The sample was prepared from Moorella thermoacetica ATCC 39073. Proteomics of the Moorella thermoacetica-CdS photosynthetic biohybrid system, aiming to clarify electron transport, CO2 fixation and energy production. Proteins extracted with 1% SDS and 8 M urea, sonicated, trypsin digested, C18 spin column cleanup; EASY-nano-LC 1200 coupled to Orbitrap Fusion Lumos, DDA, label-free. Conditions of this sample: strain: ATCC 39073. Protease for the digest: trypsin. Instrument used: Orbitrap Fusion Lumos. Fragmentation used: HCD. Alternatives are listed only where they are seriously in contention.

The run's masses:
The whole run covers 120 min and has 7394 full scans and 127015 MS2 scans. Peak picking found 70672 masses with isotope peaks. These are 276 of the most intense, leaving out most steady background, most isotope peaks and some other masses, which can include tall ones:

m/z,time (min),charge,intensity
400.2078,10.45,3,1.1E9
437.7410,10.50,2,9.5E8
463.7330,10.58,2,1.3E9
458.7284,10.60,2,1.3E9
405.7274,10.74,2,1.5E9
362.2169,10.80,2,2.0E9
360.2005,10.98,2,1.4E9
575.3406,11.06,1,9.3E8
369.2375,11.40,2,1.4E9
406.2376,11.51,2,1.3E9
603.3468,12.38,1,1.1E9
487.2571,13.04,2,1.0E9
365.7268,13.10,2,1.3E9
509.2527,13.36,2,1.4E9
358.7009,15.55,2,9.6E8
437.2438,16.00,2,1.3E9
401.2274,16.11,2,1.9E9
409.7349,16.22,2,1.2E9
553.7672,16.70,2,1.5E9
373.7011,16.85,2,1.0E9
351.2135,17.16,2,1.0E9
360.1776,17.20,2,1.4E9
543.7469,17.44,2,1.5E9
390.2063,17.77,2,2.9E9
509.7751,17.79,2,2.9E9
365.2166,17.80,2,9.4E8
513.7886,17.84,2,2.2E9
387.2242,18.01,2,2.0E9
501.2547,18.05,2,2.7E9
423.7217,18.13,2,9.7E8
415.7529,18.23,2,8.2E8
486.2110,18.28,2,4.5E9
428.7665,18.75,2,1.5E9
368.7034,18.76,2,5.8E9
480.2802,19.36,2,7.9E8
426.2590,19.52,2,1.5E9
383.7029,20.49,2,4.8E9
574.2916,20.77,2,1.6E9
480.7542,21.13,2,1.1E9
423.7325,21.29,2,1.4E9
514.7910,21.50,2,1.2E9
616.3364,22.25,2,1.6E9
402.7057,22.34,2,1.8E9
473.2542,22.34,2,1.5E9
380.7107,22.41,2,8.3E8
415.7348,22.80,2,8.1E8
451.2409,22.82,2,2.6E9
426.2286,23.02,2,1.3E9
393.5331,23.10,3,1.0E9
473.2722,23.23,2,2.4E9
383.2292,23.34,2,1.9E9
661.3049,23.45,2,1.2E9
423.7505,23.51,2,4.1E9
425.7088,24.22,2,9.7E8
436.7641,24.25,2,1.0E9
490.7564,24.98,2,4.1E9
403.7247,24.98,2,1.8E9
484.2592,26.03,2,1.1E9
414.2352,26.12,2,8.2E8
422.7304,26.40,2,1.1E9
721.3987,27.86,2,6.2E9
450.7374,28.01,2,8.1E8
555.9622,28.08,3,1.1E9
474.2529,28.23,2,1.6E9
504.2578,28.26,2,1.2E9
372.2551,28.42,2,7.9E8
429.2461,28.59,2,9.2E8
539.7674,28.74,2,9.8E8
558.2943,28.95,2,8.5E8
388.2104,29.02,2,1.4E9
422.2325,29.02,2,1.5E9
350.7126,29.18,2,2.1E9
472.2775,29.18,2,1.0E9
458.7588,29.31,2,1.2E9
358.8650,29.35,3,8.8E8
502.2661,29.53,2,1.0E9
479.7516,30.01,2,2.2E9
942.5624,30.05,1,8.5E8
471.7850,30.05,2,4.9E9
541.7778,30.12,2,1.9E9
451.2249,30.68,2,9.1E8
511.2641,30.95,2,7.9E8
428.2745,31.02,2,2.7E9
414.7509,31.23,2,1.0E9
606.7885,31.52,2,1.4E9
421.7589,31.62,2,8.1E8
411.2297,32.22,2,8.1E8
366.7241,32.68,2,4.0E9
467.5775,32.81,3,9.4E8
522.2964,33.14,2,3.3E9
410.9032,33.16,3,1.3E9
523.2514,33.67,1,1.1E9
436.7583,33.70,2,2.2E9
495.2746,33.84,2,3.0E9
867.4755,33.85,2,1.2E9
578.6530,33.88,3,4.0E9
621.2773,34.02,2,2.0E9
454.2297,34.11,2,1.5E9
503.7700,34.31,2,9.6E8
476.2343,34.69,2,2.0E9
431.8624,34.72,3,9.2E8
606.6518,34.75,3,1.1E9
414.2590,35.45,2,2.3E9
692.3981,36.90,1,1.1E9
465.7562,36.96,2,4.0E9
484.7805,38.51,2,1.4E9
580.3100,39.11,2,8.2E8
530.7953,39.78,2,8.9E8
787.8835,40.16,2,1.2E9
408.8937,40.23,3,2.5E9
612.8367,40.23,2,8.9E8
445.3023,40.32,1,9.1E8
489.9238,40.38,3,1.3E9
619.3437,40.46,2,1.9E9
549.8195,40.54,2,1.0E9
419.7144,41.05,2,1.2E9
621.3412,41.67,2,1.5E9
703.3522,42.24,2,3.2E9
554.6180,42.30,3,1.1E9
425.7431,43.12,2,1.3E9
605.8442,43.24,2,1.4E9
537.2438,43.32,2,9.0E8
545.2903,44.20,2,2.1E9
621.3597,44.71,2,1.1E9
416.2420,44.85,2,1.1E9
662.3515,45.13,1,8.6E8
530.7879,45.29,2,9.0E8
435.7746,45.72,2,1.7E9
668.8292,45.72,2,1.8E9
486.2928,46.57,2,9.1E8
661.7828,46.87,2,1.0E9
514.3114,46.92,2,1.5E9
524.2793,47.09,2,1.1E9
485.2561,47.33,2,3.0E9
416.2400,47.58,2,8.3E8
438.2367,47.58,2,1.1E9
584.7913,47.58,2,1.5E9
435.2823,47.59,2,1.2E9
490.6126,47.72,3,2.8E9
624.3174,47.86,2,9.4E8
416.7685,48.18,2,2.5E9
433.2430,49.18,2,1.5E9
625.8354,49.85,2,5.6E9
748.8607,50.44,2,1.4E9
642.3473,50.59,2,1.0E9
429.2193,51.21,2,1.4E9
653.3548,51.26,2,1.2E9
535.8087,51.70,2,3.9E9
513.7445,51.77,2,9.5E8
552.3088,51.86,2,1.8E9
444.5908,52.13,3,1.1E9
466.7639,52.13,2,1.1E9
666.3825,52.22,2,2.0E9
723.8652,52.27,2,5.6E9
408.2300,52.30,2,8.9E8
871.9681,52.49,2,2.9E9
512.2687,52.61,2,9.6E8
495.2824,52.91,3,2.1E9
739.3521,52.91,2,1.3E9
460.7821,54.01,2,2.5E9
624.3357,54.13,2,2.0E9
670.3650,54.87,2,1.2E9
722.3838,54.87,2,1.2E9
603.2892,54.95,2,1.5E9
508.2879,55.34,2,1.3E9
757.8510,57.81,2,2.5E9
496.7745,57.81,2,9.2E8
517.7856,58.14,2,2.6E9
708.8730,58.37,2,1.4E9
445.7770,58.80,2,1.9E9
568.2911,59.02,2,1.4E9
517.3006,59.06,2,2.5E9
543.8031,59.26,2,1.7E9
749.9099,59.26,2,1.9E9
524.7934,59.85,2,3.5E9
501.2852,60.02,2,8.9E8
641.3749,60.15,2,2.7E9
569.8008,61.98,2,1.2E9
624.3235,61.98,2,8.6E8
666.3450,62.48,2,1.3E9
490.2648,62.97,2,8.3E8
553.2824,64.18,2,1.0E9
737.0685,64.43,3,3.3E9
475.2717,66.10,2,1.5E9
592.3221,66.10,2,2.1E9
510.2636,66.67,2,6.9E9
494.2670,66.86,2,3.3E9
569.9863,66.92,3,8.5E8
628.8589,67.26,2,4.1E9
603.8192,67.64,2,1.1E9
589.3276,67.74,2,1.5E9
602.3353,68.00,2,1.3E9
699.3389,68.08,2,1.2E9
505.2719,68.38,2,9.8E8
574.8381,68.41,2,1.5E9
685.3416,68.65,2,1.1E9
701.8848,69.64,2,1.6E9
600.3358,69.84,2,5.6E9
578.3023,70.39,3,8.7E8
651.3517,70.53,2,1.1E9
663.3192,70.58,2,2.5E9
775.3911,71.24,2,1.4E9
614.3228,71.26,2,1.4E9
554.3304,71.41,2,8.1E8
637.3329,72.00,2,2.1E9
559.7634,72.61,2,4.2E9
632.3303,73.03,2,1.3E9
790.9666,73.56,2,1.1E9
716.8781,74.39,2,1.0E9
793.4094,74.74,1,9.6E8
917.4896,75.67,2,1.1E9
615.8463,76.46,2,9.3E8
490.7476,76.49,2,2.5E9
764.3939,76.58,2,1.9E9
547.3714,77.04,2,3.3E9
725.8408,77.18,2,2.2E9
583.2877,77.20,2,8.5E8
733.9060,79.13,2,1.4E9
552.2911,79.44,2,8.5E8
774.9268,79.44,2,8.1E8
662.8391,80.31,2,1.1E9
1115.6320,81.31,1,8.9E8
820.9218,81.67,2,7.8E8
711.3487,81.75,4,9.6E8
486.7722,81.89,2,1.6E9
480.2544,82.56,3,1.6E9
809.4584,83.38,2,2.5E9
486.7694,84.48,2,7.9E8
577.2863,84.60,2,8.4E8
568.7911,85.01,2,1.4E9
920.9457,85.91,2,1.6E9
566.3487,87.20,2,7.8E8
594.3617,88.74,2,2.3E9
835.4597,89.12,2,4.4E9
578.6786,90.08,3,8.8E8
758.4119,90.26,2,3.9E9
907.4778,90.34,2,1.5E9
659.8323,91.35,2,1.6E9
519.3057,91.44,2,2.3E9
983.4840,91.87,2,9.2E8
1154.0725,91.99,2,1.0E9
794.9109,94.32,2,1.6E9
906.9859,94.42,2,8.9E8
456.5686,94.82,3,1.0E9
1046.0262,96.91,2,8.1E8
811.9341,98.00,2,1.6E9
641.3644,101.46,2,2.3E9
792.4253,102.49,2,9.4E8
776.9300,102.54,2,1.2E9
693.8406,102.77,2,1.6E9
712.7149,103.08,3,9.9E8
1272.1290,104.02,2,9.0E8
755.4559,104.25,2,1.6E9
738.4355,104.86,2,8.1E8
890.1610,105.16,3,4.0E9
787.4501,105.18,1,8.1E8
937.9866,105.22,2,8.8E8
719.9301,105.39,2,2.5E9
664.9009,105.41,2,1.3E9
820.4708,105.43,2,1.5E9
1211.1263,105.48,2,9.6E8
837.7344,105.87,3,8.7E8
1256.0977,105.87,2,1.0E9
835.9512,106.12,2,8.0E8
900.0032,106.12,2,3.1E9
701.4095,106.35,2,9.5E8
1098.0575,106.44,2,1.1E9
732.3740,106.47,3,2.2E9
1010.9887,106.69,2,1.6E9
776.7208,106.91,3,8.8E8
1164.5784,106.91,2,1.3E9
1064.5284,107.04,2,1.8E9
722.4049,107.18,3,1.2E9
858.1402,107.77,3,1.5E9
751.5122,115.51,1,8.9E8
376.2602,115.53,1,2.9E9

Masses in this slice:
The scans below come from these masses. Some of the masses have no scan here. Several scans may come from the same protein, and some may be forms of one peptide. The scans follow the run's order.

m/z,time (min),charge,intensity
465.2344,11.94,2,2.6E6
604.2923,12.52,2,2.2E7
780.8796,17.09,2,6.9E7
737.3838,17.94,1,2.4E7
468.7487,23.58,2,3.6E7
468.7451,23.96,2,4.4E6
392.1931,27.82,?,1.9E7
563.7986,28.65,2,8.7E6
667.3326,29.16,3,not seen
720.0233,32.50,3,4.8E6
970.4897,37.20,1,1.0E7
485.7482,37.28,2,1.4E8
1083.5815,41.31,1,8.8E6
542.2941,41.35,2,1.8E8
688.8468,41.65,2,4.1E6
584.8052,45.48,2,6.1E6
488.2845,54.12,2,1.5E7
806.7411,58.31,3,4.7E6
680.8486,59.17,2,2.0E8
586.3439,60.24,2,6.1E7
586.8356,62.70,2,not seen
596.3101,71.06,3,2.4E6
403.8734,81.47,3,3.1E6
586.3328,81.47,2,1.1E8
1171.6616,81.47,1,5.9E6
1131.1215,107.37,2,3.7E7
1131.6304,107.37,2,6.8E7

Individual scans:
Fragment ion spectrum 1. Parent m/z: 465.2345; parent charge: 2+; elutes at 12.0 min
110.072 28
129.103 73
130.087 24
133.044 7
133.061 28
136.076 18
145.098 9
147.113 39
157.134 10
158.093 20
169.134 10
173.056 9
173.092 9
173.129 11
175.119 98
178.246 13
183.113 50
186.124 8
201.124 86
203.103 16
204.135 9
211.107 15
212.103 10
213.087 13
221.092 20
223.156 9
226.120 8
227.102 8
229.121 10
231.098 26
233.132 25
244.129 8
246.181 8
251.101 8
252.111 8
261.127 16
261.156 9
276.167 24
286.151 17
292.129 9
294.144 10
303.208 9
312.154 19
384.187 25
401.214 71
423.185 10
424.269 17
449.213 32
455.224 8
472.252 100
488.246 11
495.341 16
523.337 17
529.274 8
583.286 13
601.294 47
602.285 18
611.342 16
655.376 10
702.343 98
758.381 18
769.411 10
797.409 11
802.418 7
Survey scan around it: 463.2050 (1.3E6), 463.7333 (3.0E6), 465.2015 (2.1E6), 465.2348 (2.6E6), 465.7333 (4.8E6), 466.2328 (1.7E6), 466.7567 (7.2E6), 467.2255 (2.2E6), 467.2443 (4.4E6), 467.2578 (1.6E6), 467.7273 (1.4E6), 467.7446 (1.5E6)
Assigned peaks: -
Peptide: unidentified

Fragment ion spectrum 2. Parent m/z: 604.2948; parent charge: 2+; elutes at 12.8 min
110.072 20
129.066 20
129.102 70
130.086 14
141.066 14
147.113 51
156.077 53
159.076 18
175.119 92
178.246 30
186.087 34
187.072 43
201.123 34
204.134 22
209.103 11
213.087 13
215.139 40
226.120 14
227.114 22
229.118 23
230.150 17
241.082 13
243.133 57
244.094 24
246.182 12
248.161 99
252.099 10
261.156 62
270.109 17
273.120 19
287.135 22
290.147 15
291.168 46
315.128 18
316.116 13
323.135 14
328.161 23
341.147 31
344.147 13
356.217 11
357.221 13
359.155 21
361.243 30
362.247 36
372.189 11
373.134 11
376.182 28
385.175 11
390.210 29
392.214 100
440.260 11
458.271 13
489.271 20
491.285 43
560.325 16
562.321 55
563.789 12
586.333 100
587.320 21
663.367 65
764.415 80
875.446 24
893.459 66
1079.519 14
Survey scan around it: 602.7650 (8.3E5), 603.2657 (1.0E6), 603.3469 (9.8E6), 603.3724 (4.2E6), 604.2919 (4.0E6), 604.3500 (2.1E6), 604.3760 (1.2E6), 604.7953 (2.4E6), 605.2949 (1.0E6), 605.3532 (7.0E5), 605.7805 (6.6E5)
Assigned peaks: b2+ 129.066, y1-H2O+ 129.102, y1-NH3+ 130.086, y1+ 147.113, b3+ 186.087, y2+ 204.134, internal GGE 244.094, a4+ 287.135, y3+ 291.168, b4+ 315.128, internal GEE 316.116, internal GGEE 373.134, y4+ 392.214, y5+ 491.285, y6+ 562.321, y7+ 663.367, y8+ 764.415, y9-H2O+ 875.446, y9+ 893.459, y11+ 1079.519
Peptide: AGGEETTAVTSGK, probability 0.99

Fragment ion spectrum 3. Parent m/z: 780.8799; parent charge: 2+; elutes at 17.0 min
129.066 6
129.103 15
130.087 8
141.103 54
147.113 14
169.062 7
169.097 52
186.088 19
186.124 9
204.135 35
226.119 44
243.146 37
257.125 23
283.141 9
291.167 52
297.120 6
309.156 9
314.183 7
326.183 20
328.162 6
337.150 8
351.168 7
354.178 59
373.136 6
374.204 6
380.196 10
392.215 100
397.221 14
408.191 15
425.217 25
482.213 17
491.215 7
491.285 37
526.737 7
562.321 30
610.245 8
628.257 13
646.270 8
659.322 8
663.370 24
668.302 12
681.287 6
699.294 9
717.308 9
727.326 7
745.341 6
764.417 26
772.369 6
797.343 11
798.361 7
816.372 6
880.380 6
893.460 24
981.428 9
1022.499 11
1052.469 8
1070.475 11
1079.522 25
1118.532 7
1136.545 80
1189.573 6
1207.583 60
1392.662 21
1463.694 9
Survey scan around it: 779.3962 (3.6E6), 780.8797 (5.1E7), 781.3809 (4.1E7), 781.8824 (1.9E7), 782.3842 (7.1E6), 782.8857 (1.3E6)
Relative to scan 2, this peptide measures about 353.17 Da heavier. The peaks in common include scan 2's y3+, y4+, y5+, y6+, y7+, y8+, y9+ and y11+. Shifted by that mass: scan 2's b4+ to 668.302 (b8+ here).
Assigned peaks: internal AG 129.066, y1-H2O+ 129.103, y1-NH3+ 130.087, a2+ 141.103, y1+ 147.113, b2+ 169.097, internal GQ 186.088, y2-H2O+ 186.124, y2+ 204.135, b3+ 226.119, internal AGQ 257.125, y3+ 291.167, a4+ 326.183, internal AGQA 328.162, b4-NH3+ 337.150, b4+ 354.178, internal GGEE 373.136, y4-H2O+ 374.204, y4+ 392.215, a5+ 397.221, b5-NH3+ 408.191, b5+ 425.217, y5+ 491.285, y6+ 562.321, y14-H2O++ 659.322, y7+ 663.370, b8+ 668.302, y8+ 764.417, precursor-NH3++ 772.369, b9+ 797.343, b10-H2O+ 880.380, y9+ 893.460, b11-H2O+ 981.428, y10+ 1022.499, b12-H2O+ 1052.469, b12+ 1070.475, y11+ 1079.522, y12-H2O+ 1118.532, y12+ 1136.545, y13-H2O+ 1189.573, y13+ 1207.583, y15+ 1392.662, y16+ 1463.694
Peptide: PAGQAGGEETTAVTSGK, probability 0.99

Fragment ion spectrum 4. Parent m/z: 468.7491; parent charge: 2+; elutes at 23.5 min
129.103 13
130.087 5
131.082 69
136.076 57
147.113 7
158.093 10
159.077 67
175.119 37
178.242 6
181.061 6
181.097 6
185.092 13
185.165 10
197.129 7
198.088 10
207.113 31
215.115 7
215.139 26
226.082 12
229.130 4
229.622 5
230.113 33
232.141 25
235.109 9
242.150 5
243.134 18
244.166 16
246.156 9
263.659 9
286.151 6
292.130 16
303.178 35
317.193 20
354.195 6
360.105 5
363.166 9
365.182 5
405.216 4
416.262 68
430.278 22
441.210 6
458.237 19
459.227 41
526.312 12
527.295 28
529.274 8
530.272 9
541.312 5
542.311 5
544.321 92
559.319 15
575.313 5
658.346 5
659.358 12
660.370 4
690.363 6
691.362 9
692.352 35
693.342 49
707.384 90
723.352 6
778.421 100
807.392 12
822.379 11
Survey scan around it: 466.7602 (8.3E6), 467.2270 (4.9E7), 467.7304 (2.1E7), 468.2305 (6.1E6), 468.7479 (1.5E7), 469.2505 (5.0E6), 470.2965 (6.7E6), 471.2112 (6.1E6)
Assigned peaks: a2+ 131.082, immonium Y 136.076, y1-NH3+ 158.093, b2+ 159.077, y1+ 175.119, internal AY-CO 207.113, y2-NH3+ 215.115, b3+ 230.113, y2+ 232.141, internal AY 235.109, internal QL 242.150, y3-NH3+ 286.151, internal YQ 292.130, y3+ 303.178, y6++ 354.195, internal AYQ 363.166, internal YQL 405.216, y4+ 416.262, y5-NH3+ 527.295, y5+ 544.321, y6-NH3+ 690.363, y6+ 707.384, y7+ 778.421
Peptide: SAAYQLAGR, probability 0.99

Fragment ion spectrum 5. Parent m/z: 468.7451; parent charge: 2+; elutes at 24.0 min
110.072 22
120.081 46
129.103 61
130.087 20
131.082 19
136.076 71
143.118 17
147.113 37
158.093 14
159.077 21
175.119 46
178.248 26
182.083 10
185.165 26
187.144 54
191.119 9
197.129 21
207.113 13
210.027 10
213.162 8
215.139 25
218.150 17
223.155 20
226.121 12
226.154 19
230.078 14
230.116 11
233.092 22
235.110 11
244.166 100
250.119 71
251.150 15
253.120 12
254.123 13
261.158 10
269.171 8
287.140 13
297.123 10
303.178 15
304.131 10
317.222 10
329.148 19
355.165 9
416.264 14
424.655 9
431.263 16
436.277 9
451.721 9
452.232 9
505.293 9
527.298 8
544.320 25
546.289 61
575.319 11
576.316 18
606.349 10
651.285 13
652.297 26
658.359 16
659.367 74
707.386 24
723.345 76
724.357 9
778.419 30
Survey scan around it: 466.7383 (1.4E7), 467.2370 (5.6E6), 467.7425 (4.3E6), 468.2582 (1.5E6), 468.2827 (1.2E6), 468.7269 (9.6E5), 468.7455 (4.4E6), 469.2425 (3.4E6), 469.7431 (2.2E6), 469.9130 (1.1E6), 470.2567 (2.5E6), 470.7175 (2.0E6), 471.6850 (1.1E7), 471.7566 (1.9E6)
The same precursor as scan 4. Recurring here: that scan's b2+, b3+, y1+, y3+, y4+, y5+, y6+ and y7+.
Assigned peaks: a2+ 131.082, immonium Y 136.076, y1-NH3+ 158.093, b2+ 159.077, y1+ 175.119, b3+ 230.116, y3+ 303.178, y4+ 416.264, y5-NH3+ 527.298, y5+ 544.320, y6+ 707.386, y7+ 778.419
Peptide: SAAYQLAGR, probability 0.90

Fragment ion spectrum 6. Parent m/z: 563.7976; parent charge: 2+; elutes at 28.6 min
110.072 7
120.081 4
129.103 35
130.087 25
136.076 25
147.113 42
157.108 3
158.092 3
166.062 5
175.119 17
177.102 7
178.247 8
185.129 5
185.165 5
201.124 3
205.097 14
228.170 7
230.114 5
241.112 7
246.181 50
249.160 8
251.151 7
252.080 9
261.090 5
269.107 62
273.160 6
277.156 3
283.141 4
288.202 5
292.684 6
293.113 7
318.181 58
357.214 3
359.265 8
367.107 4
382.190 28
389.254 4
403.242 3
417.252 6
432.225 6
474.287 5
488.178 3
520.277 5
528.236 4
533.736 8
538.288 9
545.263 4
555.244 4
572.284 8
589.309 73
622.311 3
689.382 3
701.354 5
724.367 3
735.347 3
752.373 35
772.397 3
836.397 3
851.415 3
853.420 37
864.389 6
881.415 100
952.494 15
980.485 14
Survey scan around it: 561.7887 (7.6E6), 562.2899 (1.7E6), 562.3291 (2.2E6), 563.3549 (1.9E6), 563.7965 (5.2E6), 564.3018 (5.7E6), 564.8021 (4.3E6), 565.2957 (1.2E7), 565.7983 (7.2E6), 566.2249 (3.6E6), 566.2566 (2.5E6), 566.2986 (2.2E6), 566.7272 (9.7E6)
Assigned peaks: immonium F 120.081, y1-H2O+ 129.103, y1-NH3+ 130.087, immonium Y 136.076, y1+ 147.113, y2-H2O+ 228.170, y2+ 246.181, internal YE 293.113, internal FVA 318.181, y3-H2O+ 357.214, b3+ 403.242, b4+ 474.287, y4-H2O+ 520.277, y4+ 538.288, b5-NH3+ 572.284, b5+ 589.309, b6-NH3+ 735.347, b6+ 752.373, a7+ 853.420, b7-NH3+ 864.389, b7+ 881.415, a8+ 952.494, b8+ 980.485
Peptide: RFVADYEVK, probability 0.99

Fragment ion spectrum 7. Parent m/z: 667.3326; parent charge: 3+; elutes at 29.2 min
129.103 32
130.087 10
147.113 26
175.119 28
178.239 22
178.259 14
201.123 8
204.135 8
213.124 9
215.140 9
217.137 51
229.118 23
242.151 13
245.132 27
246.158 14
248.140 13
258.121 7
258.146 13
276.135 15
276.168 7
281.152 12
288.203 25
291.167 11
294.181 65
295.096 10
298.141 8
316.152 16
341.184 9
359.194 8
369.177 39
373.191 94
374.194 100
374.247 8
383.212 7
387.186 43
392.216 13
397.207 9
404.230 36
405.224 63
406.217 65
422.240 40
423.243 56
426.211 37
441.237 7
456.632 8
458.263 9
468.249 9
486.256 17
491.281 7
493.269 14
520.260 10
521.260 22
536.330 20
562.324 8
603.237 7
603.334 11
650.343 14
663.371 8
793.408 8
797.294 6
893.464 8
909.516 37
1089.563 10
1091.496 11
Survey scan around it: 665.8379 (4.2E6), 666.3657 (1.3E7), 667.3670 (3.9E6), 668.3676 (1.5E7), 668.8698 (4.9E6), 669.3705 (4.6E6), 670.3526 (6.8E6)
Compared with scan 3, the neutral mass is about 439.23 Da heavier. Recurring here: scan 3's y1+, y2+, y3+, y4+, y5+, y6+, y7+ and y9+. Shifted by that mass: scan 3's b4+ to 793.408 (b7+ here).
Assigned peaks: y1-H2O+ 129.103, y1-NH3+ 130.087, y1+ 147.113, y2+ 204.135, y3+ 291.167, y8-NH3++ 374.194, y4+ 392.216, b7++ 397.207, y5+ 491.281, b4-NH3+ 520.260, y6+ 562.324, y7+ 663.371, b7+ 793.408, y9+ 893.464
Peptide: PWRPAGQAGGEETTAVTSGK, probability 0.90

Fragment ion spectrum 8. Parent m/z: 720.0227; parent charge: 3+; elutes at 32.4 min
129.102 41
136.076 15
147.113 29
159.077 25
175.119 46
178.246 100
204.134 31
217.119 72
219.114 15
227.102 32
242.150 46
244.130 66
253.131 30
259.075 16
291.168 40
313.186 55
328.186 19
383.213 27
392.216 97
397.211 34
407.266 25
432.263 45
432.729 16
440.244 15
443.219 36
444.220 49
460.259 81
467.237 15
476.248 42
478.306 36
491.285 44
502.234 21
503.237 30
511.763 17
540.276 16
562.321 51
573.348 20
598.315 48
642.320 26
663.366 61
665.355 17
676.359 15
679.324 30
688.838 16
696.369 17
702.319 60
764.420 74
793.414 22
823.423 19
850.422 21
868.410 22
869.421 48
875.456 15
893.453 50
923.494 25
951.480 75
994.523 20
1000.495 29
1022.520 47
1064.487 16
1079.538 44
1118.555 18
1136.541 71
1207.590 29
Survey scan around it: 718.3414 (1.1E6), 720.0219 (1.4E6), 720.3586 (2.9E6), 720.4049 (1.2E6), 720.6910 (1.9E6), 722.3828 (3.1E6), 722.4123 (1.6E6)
Relative to scan 7, the neutral mass is about 158.07 Da heavier. Recurring here: that scan's y1+, y2+, y3+, y4+, y5+, y6+, y7+ and y9+. Moved by the same mass, divided by the ion's charge: that scan's b7+ to 951.480 (b9+ here), b7++ to 476.248 (b9++ here).
Assigned peaks: y1-H2O+ 129.102, y1+ 147.113, b2+ 159.077, y2+ 204.134, y3+ 291.168, y4+ 392.216, internal PWR 440.244, b9-H2O++ 467.237, b9++ 476.248, y5+ 491.285, y10-NH3++ 503.237, b10++ 511.763, b11++ 540.276, y6+ 562.321, b5+ 598.315, y7+ 663.366, internal PWRPAG 665.355, y8+ 764.420, b8+ 823.423, y18-NH3++ 850.422, y9-H2O+ 875.456, y9+ 893.453, b9+ 951.480, a10+ 994.523, y20++ 1000.495, b10+ 1022.520, b11+ 1079.538, b12-H2O+ 1118.555, y13+ 1207.590
Peptide: TGPWRPAGQAGGEETTAVTSGK, probability 0.99

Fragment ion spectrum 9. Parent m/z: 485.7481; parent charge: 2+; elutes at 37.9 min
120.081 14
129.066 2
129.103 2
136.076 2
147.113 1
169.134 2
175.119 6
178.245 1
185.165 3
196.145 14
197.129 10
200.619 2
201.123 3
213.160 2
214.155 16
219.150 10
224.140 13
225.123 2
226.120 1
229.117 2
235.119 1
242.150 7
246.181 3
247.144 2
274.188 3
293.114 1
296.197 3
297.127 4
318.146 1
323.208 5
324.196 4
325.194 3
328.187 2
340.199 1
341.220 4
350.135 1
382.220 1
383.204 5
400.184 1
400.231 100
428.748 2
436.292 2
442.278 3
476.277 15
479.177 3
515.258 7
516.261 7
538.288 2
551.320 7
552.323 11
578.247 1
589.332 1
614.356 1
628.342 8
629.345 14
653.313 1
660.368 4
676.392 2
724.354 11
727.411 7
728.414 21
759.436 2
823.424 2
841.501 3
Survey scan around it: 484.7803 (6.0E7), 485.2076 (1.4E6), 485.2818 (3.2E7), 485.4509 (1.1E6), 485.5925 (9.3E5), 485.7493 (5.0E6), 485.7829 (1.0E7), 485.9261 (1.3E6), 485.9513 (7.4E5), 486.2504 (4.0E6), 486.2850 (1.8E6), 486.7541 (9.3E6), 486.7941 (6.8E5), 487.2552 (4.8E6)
Compared with scan 6, the neutral mass is about 156.10 Da lighter. Shared peaks include that scan's y1+, y2+ and y4+. Moved by the same mass: scan 6's b3+ to 247.144 (b2+ here).
Assigned peaks: immonium F 120.081, y1-H2O+ 129.103, immonium Y 136.076, y1+ 147.113, a2+ 219.150, y2+ 246.181, b2+ 247.144, y4+ 538.288, y5+ 653.313, y6+ 724.354, y7+ 823.424
Peptide: FVADYEVK, probability 0.90
Apparently also in the isolation window: QLVLDPGAR, charge 2, m/z 484.78; its peaks: y1+ 175.119, b2+ 242.150, b3+ 341.220, y4+ 400.231, y5+ 515.258, y6+ 628.342, y7+ 727.411

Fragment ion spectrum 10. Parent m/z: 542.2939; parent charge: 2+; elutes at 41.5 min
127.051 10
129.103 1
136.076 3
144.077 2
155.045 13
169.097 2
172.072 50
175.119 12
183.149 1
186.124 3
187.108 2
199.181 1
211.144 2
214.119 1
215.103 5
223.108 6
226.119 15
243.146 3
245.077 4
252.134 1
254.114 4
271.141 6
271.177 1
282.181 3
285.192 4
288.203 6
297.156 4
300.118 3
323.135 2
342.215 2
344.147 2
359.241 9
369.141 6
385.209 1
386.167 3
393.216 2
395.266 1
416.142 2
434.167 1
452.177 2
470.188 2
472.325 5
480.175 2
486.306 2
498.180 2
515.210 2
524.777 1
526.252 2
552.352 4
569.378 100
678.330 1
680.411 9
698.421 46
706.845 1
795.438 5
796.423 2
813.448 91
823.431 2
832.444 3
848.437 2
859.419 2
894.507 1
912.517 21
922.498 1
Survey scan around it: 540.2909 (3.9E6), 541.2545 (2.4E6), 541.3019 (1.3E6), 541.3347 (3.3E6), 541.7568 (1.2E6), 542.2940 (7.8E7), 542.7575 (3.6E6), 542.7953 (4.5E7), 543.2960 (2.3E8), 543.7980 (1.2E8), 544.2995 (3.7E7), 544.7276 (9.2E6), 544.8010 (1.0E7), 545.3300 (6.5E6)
Assigned peaks: a2+ 144.077, b2-NH3+ 155.045, b2+ 172.072, y1+ 175.119, internal PL-CO 183.149, internal NV-CO 186.124, internal VD-CO 187.108, internal PL 211.144, internal NV 214.119, internal VD 215.103, a3+ 243.146, internal DE 245.077, b3-NH3+ 254.114, b3+ 271.141, y2-NH3+ 271.177, internal PLA 282.181, y5++ 285.192, y2+ 288.203, y3-NH3+ 342.215, internal VDE 344.147, y3+ 359.241, b4-NH3+ 369.141, b4+ 386.167, internal PLAI 395.266, y4+ 472.325, b5-NH3+ 498.180, b5+ 515.210, y5-NH3+ 552.352, y5+ 569.378, y6-H2O+ 680.411, y6+ 698.421, y7-H2O+ 795.438, y7-NH3+ 796.423, y7+ 813.448, y8-H2O+ 894.507, y8+ 912.517
Peptide: GNVDEPLAIR, probability 0.99

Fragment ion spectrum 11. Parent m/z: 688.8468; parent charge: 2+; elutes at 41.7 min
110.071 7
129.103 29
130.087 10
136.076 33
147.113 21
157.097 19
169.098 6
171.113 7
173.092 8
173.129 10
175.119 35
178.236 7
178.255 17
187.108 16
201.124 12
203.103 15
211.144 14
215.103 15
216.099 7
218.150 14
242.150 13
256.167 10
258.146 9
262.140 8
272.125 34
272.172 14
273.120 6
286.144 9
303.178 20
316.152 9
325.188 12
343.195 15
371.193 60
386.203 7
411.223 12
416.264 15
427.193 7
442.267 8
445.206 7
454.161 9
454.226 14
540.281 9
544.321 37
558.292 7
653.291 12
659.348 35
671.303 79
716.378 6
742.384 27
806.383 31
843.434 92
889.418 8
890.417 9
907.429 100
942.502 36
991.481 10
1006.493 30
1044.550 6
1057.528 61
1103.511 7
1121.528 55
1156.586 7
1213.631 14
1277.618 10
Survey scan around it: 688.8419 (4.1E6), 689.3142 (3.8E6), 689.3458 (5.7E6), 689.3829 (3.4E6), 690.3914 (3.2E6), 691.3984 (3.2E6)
Assigned peaks: a2+ 129.103, b2+ 157.097, internal VT-CO 173.129, y1+ 175.119, internal VD-CO 187.108, internal VT 201.124, internal VD 215.103, internal QL 242.150, b3+ 256.167, internal GVD 272.125, y2+ 303.178, internal DVT 316.152, a4+ 343.195, b4+ 371.193, y3+ 416.264, y4+ 544.321, y5+ 659.348, y6-CH4SO+ 742.384, y6+ 806.383, y7-CH4SO+ 843.434, y7-H2O+ 889.418, y7-H2O+ 13C 890.417, y7+ 907.429, y8-CH4SO+ 942.502, y8+ 1006.493, y9-CH4SO+ 1057.528, y9-H2O+ 1103.511, y9+ 1121.528, y11+ 1277.618
Peptide: VGVDVTM(+15.99)DQLQR, probability 0.99

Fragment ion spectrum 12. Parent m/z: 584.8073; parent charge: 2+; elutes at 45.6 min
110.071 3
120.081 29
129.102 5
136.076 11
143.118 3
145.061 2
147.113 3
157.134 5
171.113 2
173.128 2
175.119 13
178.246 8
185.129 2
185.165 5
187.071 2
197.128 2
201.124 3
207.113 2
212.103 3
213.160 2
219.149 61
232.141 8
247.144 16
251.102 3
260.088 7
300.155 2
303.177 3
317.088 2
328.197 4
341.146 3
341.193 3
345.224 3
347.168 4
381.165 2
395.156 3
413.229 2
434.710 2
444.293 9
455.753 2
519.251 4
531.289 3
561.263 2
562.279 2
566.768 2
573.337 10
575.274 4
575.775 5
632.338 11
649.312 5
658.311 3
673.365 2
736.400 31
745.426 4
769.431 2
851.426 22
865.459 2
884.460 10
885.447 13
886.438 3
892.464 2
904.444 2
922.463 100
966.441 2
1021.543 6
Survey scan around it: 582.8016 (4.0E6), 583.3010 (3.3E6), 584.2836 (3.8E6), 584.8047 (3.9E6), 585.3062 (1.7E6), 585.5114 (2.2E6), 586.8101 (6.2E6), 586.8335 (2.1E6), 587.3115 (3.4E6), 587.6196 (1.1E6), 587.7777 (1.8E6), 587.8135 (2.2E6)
Relative to scan 9, this peptide measures about 198.12 Da heavier. The peaks in common include that scan's b2+. Moved by the same mass: scan 9's y1+ to 345.224 (y2+ here), y2+ to 444.293 (y3+ here), y4+ to 736.400 (y5+ here), y5+ to 851.426 (y6+ here), y6+ to 922.463 (y7+ here).
Assigned peaks: immonium F 120.081, immonium Y 136.076, immonium K(ac) 143.118, internal VA 171.113, y1+ 175.119, internal AD 187.071, a2+ 219.149, b2+ 247.144, y2-NH3+ 328.197, y2+ 345.224, y3+ 444.293, y4+ 573.337, y5+ 736.400, y6+ 851.426, y7+ 922.463
Peptide: FVADYEVK(+42.01)R, probability 0.90

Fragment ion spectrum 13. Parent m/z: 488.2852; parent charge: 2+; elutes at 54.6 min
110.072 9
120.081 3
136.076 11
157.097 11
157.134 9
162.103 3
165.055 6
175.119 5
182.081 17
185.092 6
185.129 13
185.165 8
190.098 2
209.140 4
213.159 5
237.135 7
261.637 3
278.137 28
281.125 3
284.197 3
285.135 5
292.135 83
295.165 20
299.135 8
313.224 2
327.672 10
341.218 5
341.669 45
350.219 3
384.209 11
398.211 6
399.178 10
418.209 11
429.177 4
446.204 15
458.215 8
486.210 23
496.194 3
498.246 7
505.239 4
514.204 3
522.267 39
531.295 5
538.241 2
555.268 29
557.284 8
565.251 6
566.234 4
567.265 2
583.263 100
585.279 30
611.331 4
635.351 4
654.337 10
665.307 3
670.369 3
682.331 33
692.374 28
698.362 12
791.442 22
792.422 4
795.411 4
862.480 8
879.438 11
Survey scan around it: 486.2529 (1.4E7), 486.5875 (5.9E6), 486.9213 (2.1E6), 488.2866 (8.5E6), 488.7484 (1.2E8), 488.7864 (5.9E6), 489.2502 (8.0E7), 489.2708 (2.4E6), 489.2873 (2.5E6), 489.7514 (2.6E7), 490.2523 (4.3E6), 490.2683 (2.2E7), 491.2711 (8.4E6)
Assigned peaks: immonium Y 136.076, a2+ 157.134, y1+ 175.119, b2+ 185.129, y4++ 261.637, b3+ 284.197, a4+ 313.224, b4+ 341.218, y4-NH3+ 505.239, y4+ 522.267, y5+ 635.351, y6+ 692.374, y7+ 791.442, y8+ 862.480
Peptide: LAVGIPSYR, probability 0.99

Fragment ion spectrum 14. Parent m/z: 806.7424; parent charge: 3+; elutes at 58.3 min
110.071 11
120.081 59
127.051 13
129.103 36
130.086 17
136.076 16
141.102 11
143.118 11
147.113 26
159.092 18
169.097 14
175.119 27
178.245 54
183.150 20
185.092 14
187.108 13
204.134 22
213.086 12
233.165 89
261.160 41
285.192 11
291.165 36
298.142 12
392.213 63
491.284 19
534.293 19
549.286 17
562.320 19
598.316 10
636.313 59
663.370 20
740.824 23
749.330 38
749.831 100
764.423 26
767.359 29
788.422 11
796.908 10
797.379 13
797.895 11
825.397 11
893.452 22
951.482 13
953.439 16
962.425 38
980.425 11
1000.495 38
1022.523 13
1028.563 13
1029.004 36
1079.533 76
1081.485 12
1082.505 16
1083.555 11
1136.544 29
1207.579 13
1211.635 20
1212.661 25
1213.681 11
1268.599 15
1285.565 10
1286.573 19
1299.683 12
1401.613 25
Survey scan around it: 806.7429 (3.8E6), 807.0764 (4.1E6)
Against scan 8, this peptide measures about 260.16 Da heavier. Shared peaks include that scan's y4+, y5+, y6+, y7+, y8+, y9+, y13+ and y20++. Moved by the same mass: scan 8's b9+ to 1211.635 (b11+ here).
Assigned peaks: immonium F 120.081, y1-H2O+ 129.103, y1-NH3+ 130.086, internal PA-CO 141.102, y1+ 147.113, immonium W 159.092, internal PA 169.097, y2-NH3+ 187.108, y2+ 204.134, a2+ 233.165, b2+ 261.160, y3+ 291.165, y4+ 392.213, y5+ 491.284, y6+ 562.320, y7+ 663.370, y8+ 764.423, y9+ 893.452, y20++ 1000.495, y21++ 1029.004, y11+ 1079.533, y12+ 1136.544, y13+ 1207.579, b11+ 1211.635
Peptide: LFTGPWRPAGQAGGEETTAVTSGK, probability 0.99

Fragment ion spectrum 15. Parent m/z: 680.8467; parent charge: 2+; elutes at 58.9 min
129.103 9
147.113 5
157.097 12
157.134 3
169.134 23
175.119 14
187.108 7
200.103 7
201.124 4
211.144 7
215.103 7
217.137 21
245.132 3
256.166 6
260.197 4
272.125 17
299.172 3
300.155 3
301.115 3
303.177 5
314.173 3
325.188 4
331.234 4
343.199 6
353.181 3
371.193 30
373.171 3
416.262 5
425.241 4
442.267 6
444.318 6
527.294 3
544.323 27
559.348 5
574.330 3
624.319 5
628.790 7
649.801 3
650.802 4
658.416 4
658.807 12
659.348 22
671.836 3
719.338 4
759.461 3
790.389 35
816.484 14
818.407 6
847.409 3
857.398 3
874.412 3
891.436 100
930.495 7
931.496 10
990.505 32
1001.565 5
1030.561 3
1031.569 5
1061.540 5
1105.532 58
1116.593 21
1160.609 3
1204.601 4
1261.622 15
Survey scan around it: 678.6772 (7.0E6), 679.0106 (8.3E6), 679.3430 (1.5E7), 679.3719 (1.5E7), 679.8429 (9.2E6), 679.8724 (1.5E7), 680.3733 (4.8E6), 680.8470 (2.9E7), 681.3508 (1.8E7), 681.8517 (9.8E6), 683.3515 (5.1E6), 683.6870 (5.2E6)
Relative to scan 11, the neutral mass is about 16.00 Da lighter. Recurring here: scan 11's b2+, b3+, b4+, y1+, y2+, y3+, y4+ and y5+. Shifted by that mass: that scan's y6+ to 790.389, y7+ to 891.436, y8+ to 990.505, y9+ to 1105.532, y11+ to 1261.622.
Assigned peaks: a2+ 129.103, b2+ 157.097, y1+ 175.119, internal VD-CO 187.108, internal VT 201.124, internal VD 215.103, b3+ 256.166, internal GVD 272.125, y2+ 303.177, internal VDV 314.173, a4+ 343.199, b4-H2O+ 353.181, b4+ 371.193, y3+ 416.262, y4-NH3+ 527.294, y4+ 544.323, y5+ 659.348, y6+ 790.389, y7-NH3+ 874.412, y7+ 891.436, y8+ 990.505, y9+ 1105.532, y10+ 1204.601, y11+ 1261.622
Peptide: VGVDVTMDQLQR, probability 0.99
Apparently also in the isolation window: LMDGQGTVDIAIK, charge 2, m/z 680.86; its peaks: y1+ 147.113, b2+ 245.132, y2+ 260.197, y3+ 331.234, y4+ 444.318, y5+ 559.348, y6+ 658.416, y7+ 759.461, y8+ 816.484, y10+ 1001.565, y11+ 1116.593

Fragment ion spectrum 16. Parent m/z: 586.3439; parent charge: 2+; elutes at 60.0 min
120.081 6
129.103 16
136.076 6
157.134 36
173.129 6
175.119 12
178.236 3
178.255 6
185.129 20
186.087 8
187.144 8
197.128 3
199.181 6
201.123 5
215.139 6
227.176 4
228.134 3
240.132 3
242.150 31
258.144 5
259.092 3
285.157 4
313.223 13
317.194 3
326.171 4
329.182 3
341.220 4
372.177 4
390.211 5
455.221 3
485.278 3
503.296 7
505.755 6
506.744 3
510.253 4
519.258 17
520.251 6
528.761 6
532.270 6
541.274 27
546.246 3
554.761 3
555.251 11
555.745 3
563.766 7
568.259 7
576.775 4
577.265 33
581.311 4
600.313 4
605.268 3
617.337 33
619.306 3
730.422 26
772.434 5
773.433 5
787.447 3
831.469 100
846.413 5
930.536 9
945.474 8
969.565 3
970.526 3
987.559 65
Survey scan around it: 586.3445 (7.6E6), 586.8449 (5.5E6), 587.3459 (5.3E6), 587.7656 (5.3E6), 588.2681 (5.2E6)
Assigned peaks: a2+ 157.134, internal VT-CO 173.129, y1+ 175.119, b2+ 185.129, internal TI-CO 187.144, internal TI-H2O 197.128, internal VT 201.123, internal TI 215.139, internal IN 228.134, b3+ 242.150, internal GVT 258.144, a4+ 313.223, internal TIN 329.182, b4+ 341.220, y3+ 390.211, y4-H2O+ 485.278, y4+ 503.296, y5-NH3+ 600.313, y5+ 617.337, y6+ 730.422, y7+ 831.469, y8+ 930.536, y9-NH3+ 970.526, y9+ 987.559
Peptide: ALGVTINLNTR, probability 0.99

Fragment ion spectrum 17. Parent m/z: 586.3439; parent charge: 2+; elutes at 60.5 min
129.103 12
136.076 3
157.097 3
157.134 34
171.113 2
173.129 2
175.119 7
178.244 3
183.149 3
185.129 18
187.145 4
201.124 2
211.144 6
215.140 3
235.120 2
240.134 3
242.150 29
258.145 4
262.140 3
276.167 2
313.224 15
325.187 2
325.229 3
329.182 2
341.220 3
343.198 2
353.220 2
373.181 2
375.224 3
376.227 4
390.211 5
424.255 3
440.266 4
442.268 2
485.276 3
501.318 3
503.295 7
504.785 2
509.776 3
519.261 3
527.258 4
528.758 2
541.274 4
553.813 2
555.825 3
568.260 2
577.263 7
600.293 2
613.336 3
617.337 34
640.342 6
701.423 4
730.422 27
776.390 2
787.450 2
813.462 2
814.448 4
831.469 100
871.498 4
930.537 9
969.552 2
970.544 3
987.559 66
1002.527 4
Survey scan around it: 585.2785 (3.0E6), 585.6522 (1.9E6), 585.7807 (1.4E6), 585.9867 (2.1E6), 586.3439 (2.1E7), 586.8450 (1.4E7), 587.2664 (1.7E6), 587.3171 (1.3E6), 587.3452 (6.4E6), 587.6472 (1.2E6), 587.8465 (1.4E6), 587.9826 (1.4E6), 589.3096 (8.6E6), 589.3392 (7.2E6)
Same precursor as scan 16 and at about the same time. Shared peaks include that scan's y1+, y3+, y4+, y5+, y6+, y7+, y8+ and y9+.
Assigned peaks: internal GV-CO 129.103, internal GV 157.097, a2+ 157.134, internal LG 171.113, internal VT-CO 173.129, y1+ 175.119, b2+ 185.129, internal TI-CO 187.145, internal VT 201.124, internal TI 215.140, internal GVT-H2O 240.134, b3+ 242.150, internal GVT 258.145, y2+ 276.167, a4+ 313.224, internal TIN 329.182, b4+ 341.220, y3-NH3+ 373.181, y3+ 390.211, b5-H2O+ 424.255, b5+ 442.268, y4+ 503.295, y5+ 617.337, y6+ 730.422, y7-H2O+ 813.462, y7-NH3+ 814.448, y7+ 831.469, y8+ 930.537, y9-H2O+ 969.552, y9+ 987.559
Peptide: ALGVTINLNTR, probability 0.99

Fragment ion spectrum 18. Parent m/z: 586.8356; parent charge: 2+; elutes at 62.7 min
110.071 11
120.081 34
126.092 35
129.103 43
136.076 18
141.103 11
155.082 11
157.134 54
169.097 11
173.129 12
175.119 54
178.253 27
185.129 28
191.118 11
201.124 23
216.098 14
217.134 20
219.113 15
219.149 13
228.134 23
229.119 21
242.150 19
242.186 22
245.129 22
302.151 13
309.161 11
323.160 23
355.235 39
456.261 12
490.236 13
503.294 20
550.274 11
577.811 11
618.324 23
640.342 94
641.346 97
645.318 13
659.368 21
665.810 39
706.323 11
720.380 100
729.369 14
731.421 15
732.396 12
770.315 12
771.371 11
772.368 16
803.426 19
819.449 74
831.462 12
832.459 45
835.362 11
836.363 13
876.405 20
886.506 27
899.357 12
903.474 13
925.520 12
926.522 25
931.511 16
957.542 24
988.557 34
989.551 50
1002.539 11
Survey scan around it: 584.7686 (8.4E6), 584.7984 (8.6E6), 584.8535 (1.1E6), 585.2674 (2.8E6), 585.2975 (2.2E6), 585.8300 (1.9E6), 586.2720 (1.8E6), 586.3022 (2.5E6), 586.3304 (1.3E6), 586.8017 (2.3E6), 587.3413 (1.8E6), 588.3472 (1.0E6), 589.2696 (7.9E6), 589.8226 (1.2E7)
Relative to scan 16, this peptide measures about 0.98 Da heavier. Shared peaks include scan 16's b2+, b3+, y1+ and y4+. Shifted by that mass: that scan's y5+ to 618.324, y7+ to 832.459, y8+ to 931.511, y9+ to 988.557.
Assigned peaks: a2+ 157.134, y1+ 175.119, b2+ 185.129, b3+ 242.150, y4+ 503.294, y5+ 618.324, y7+ 832.459, y8+ 931.511, y9+ 988.557
Peptide: ALGVTIN(+0.98)LNTR, probability 0.98

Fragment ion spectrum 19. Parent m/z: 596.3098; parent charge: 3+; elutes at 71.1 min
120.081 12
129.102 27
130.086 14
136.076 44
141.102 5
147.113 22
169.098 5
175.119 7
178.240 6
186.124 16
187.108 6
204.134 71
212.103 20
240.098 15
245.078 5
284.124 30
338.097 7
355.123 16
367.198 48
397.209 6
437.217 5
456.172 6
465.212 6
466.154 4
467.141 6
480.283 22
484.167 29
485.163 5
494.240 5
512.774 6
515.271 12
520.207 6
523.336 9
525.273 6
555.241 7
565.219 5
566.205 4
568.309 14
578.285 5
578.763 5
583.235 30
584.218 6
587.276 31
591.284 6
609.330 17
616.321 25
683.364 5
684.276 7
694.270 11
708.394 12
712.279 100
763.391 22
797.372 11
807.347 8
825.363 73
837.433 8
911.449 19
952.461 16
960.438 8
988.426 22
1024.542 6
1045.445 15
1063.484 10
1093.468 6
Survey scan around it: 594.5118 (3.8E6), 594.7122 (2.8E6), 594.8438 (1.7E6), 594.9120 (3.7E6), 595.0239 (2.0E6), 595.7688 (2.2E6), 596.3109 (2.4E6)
Assigned peaks: immonium F 120.081, y1+ 175.119, b10++ 512.774, y4+ 515.271, b5+ 523.336, y5+ 616.321, b6+ 683.364, y6+ 763.391, b9+ 911.449, b10+ 1024.542
Peptide: RPVAVC(+57.02)GGNLFTGPWR, probability 0.90

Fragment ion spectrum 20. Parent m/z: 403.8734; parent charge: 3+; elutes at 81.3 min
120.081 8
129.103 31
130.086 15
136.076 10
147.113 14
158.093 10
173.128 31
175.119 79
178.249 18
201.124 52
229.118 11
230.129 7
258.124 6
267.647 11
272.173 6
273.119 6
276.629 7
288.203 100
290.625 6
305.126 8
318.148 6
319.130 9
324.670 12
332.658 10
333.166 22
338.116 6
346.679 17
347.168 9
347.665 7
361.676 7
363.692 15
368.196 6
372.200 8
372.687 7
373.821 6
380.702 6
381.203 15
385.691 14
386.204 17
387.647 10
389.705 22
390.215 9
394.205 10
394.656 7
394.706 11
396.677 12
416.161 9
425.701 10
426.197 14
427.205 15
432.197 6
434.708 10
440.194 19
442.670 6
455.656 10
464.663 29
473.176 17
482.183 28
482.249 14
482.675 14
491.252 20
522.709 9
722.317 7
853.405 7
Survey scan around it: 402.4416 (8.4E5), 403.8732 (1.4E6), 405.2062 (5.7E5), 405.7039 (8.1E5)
Assigned peaks: y1-H2O+ 129.103, y1-NH3+ 130.086, y1+ 147.113, a2+ 201.124, b2+ 229.118, y6-H2O++ 361.676, y8-H2O++ 425.701, y8-NH3++ 426.197, y8++ 434.708, y9-H2O++ 482.249, y9++ 491.252
Peptide: DILAGEIEAIK plus a calcium ion in place of two protons (+37.947 Da), site not determined, probability 0.35 / something unlisted, probability 0.65

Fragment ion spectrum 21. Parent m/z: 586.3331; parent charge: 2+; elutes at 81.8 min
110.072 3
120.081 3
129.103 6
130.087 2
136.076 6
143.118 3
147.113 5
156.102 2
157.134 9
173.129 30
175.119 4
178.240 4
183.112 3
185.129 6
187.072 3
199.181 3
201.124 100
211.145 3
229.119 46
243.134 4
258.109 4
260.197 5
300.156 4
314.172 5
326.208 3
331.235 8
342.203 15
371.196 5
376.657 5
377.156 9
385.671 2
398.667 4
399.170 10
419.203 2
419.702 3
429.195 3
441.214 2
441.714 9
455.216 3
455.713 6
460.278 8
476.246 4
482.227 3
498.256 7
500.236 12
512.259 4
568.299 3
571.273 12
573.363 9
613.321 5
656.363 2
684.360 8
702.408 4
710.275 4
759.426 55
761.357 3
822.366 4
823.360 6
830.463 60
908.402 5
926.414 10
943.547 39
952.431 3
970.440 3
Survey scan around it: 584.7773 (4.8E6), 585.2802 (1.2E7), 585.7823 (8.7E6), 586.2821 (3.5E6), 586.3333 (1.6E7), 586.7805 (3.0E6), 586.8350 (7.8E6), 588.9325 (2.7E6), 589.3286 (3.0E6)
Assigned peaks: y1-H2O+ 129.103, y1-NH3+ 130.087, y1+ 147.113, internal LA-CO 157.134, internal LA 185.129, internal GE 187.072, a2+ 201.124, b2+ 229.119, internal EI 243.134, internal AGE 258.109, y2+ 260.197, internal GEI 300.156, internal IEA 314.172, y3+ 331.235, b3+ 342.203, internal LAGE 371.196, y4+ 460.278, y5+ 573.363, y6+ 702.408, y7+ 759.426, y8+ 830.463, y9+ 943.547
Peptide: DILAGEIEAIK, probability 0.99

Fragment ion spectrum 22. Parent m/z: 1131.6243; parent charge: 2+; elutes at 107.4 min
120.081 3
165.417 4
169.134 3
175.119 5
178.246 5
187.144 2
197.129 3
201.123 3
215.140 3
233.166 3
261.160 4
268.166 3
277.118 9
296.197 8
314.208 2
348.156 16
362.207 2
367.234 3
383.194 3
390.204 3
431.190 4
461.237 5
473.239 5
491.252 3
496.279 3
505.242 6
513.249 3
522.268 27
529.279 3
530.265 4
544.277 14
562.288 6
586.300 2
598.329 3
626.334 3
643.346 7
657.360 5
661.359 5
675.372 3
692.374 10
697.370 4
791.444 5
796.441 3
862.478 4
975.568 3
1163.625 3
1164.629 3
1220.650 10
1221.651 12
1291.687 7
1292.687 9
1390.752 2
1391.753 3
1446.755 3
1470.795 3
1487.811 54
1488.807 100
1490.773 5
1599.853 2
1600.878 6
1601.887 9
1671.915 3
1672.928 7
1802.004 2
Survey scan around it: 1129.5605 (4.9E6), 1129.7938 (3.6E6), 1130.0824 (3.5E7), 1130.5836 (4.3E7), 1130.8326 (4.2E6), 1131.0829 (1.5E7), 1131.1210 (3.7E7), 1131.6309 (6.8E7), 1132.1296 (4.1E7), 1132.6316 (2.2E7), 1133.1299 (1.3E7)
Assigned peaks: immonium F 120.081, y1+ 175.119, b2+ 201.123, internal PVA 268.166, b3-H2O+ 296.197, b3+ 314.208, internal FEA 348.156, internal TIF 362.207, internal VGIP 367.234, internal IFE 390.204, internal IFEA 461.237, internal TIFE 491.252, y4-NH3+ 505.242, internal PVAGGM 513.249, y4+ 522.268, b6-H2O+ 643.346, b6+ 661.359, y6+ 692.374, y7+ 791.444, y8+ 862.478, y9+ 975.568, y11+ 1163.625, y11+ 13C 1164.629, y12+ 1220.650, y12+ 13C 1221.651, y13+ 1291.687, y13+ 13C 1292.687, y14+ 1390.752, y14+ 13C 1391.753, b15+ 1470.795, y15+ 1487.811, y15+ 13C 1488.807, y16+ 1600.878, y16+ 13C 1601.887, y17+ 1671.915, y17+ 13C 1672.928
Peptide: VTIFEALPVAGGMLAVGIPSYR via the M+1 peak, probability 0.99

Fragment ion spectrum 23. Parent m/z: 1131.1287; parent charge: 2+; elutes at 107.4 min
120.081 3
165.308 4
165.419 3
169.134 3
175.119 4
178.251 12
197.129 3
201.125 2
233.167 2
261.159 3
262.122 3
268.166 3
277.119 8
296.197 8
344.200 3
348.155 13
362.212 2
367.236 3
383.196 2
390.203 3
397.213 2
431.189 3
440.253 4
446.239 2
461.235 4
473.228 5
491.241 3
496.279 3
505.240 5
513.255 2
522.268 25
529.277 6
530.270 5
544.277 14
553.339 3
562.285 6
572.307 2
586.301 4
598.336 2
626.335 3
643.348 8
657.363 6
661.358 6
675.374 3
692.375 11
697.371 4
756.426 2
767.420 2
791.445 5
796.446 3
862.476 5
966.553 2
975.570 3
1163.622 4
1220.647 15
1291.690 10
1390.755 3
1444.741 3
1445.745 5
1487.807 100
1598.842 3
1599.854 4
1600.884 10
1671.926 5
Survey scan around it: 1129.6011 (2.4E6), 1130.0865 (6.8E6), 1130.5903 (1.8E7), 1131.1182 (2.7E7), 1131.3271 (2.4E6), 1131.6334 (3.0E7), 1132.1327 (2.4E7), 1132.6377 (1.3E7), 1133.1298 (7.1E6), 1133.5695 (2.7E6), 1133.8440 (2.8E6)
Compared with scan 13, this peptide measures about 1285.69 Da heavier. Recurring here: scan 13's y1+, y4+, y6+, y7+ and y8+.
Assigned peaks: immonium F 120.081, internal PV-CO 169.134, y1+ 175.119, internal PV 197.129, b2+ 201.125, internal IF-CO 233.167, internal IF 261.159, internal PVA 268.166, internal FE 277.119, b3-H2O+ 296.197, internal FEA 348.155, internal VGIP 367.236, internal IFE 390.203, y4-NH3+ 505.240, y4+ 522.268, b5-H2O+ 572.307, b6-H2O+ 643.348, b6+ 661.358, y6+ 692.375, b7-H2O+ 756.426, y7+ 791.445, y8+ 862.476, y9+ 975.570, y11+ 1163.622, y12+ 1220.647, y13+ 1291.690, y14+ 1390.755, y15+ 1487.807, y16+ 1600.884, y17+ 1671.926
Peptide: VTIFEALPVAGGMLAVGIPSYR, probability 0.99

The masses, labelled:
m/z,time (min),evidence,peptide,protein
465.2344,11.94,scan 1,unassigned,-
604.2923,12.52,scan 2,AGGEETTAVTSGK,fdhB
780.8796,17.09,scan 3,PAGQAGGEETTAVTSGK,fdhB
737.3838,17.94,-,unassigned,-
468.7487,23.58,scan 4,SAAYQLAGR,fdhB
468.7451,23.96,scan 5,SAAYQLAGR,fdhB
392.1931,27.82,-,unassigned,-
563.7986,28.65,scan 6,RFVADYEVK,fdhB
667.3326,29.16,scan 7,PWRPAGQAGGEETTAVTSGK,fdhB
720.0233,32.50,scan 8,TGPWRPAGQAGGEETTAVTSGK,fdhB
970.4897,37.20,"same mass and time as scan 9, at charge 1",FVADYEVK,fdhB
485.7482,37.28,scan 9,FVADYEVK,fdhB
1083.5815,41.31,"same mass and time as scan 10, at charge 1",GNVDEPLAIR,fdhB
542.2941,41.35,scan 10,GNVDEPLAIR,fdhB
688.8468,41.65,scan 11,VGVDVTM(+15.99)DQLQR,fdhB
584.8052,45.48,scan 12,FVADYEVK(+42.01)R,fdhB
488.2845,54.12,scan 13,LAVGIPSYR,fdhB
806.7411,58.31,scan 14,LFTGPWRPAGQAGGEETTAVTSGK,fdhB
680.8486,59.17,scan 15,VGVDVTMDQLQR,fdhB
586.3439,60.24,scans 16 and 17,ALGVTINLNTR,fdhB
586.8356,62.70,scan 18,ALGVTIN(+0.98)LNTR,fdhB
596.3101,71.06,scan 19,RPVAVC(+57.02)GGNLFTGPWR,fdhB
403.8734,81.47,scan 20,DILAGEIEAIK with a calcium ion in place of two protons (+37.947 Da) (unlocalised) (only a guess),"fdhB, if the peptide is right"
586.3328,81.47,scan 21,DILAGEIEAIK,fdhB
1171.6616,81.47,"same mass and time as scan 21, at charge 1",DILAGEIEAIK,fdhB
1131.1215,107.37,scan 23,VTIFEALPVAGGMLAVGIPSYR,fdhB
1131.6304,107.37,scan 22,VTIFEALPVAGGMLAVGIPSYR via the M+1 peak,fdhB

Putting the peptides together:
- Scans 2, 3, 4, 5, 6, 7, 8, 9, 10, 11, 12, 13, 14, 15, 16, 17, 18, 19, 21, 22 and 23: 16 peptides of NADP(+)-dependent formate dehydrogenase subunit beta (fdhB, P77907). These scans cover residues 251-260, 264-273, 276-308, 321-329, 333-354 and 358-391 of its 707 residues. Scan 20 may belong here too.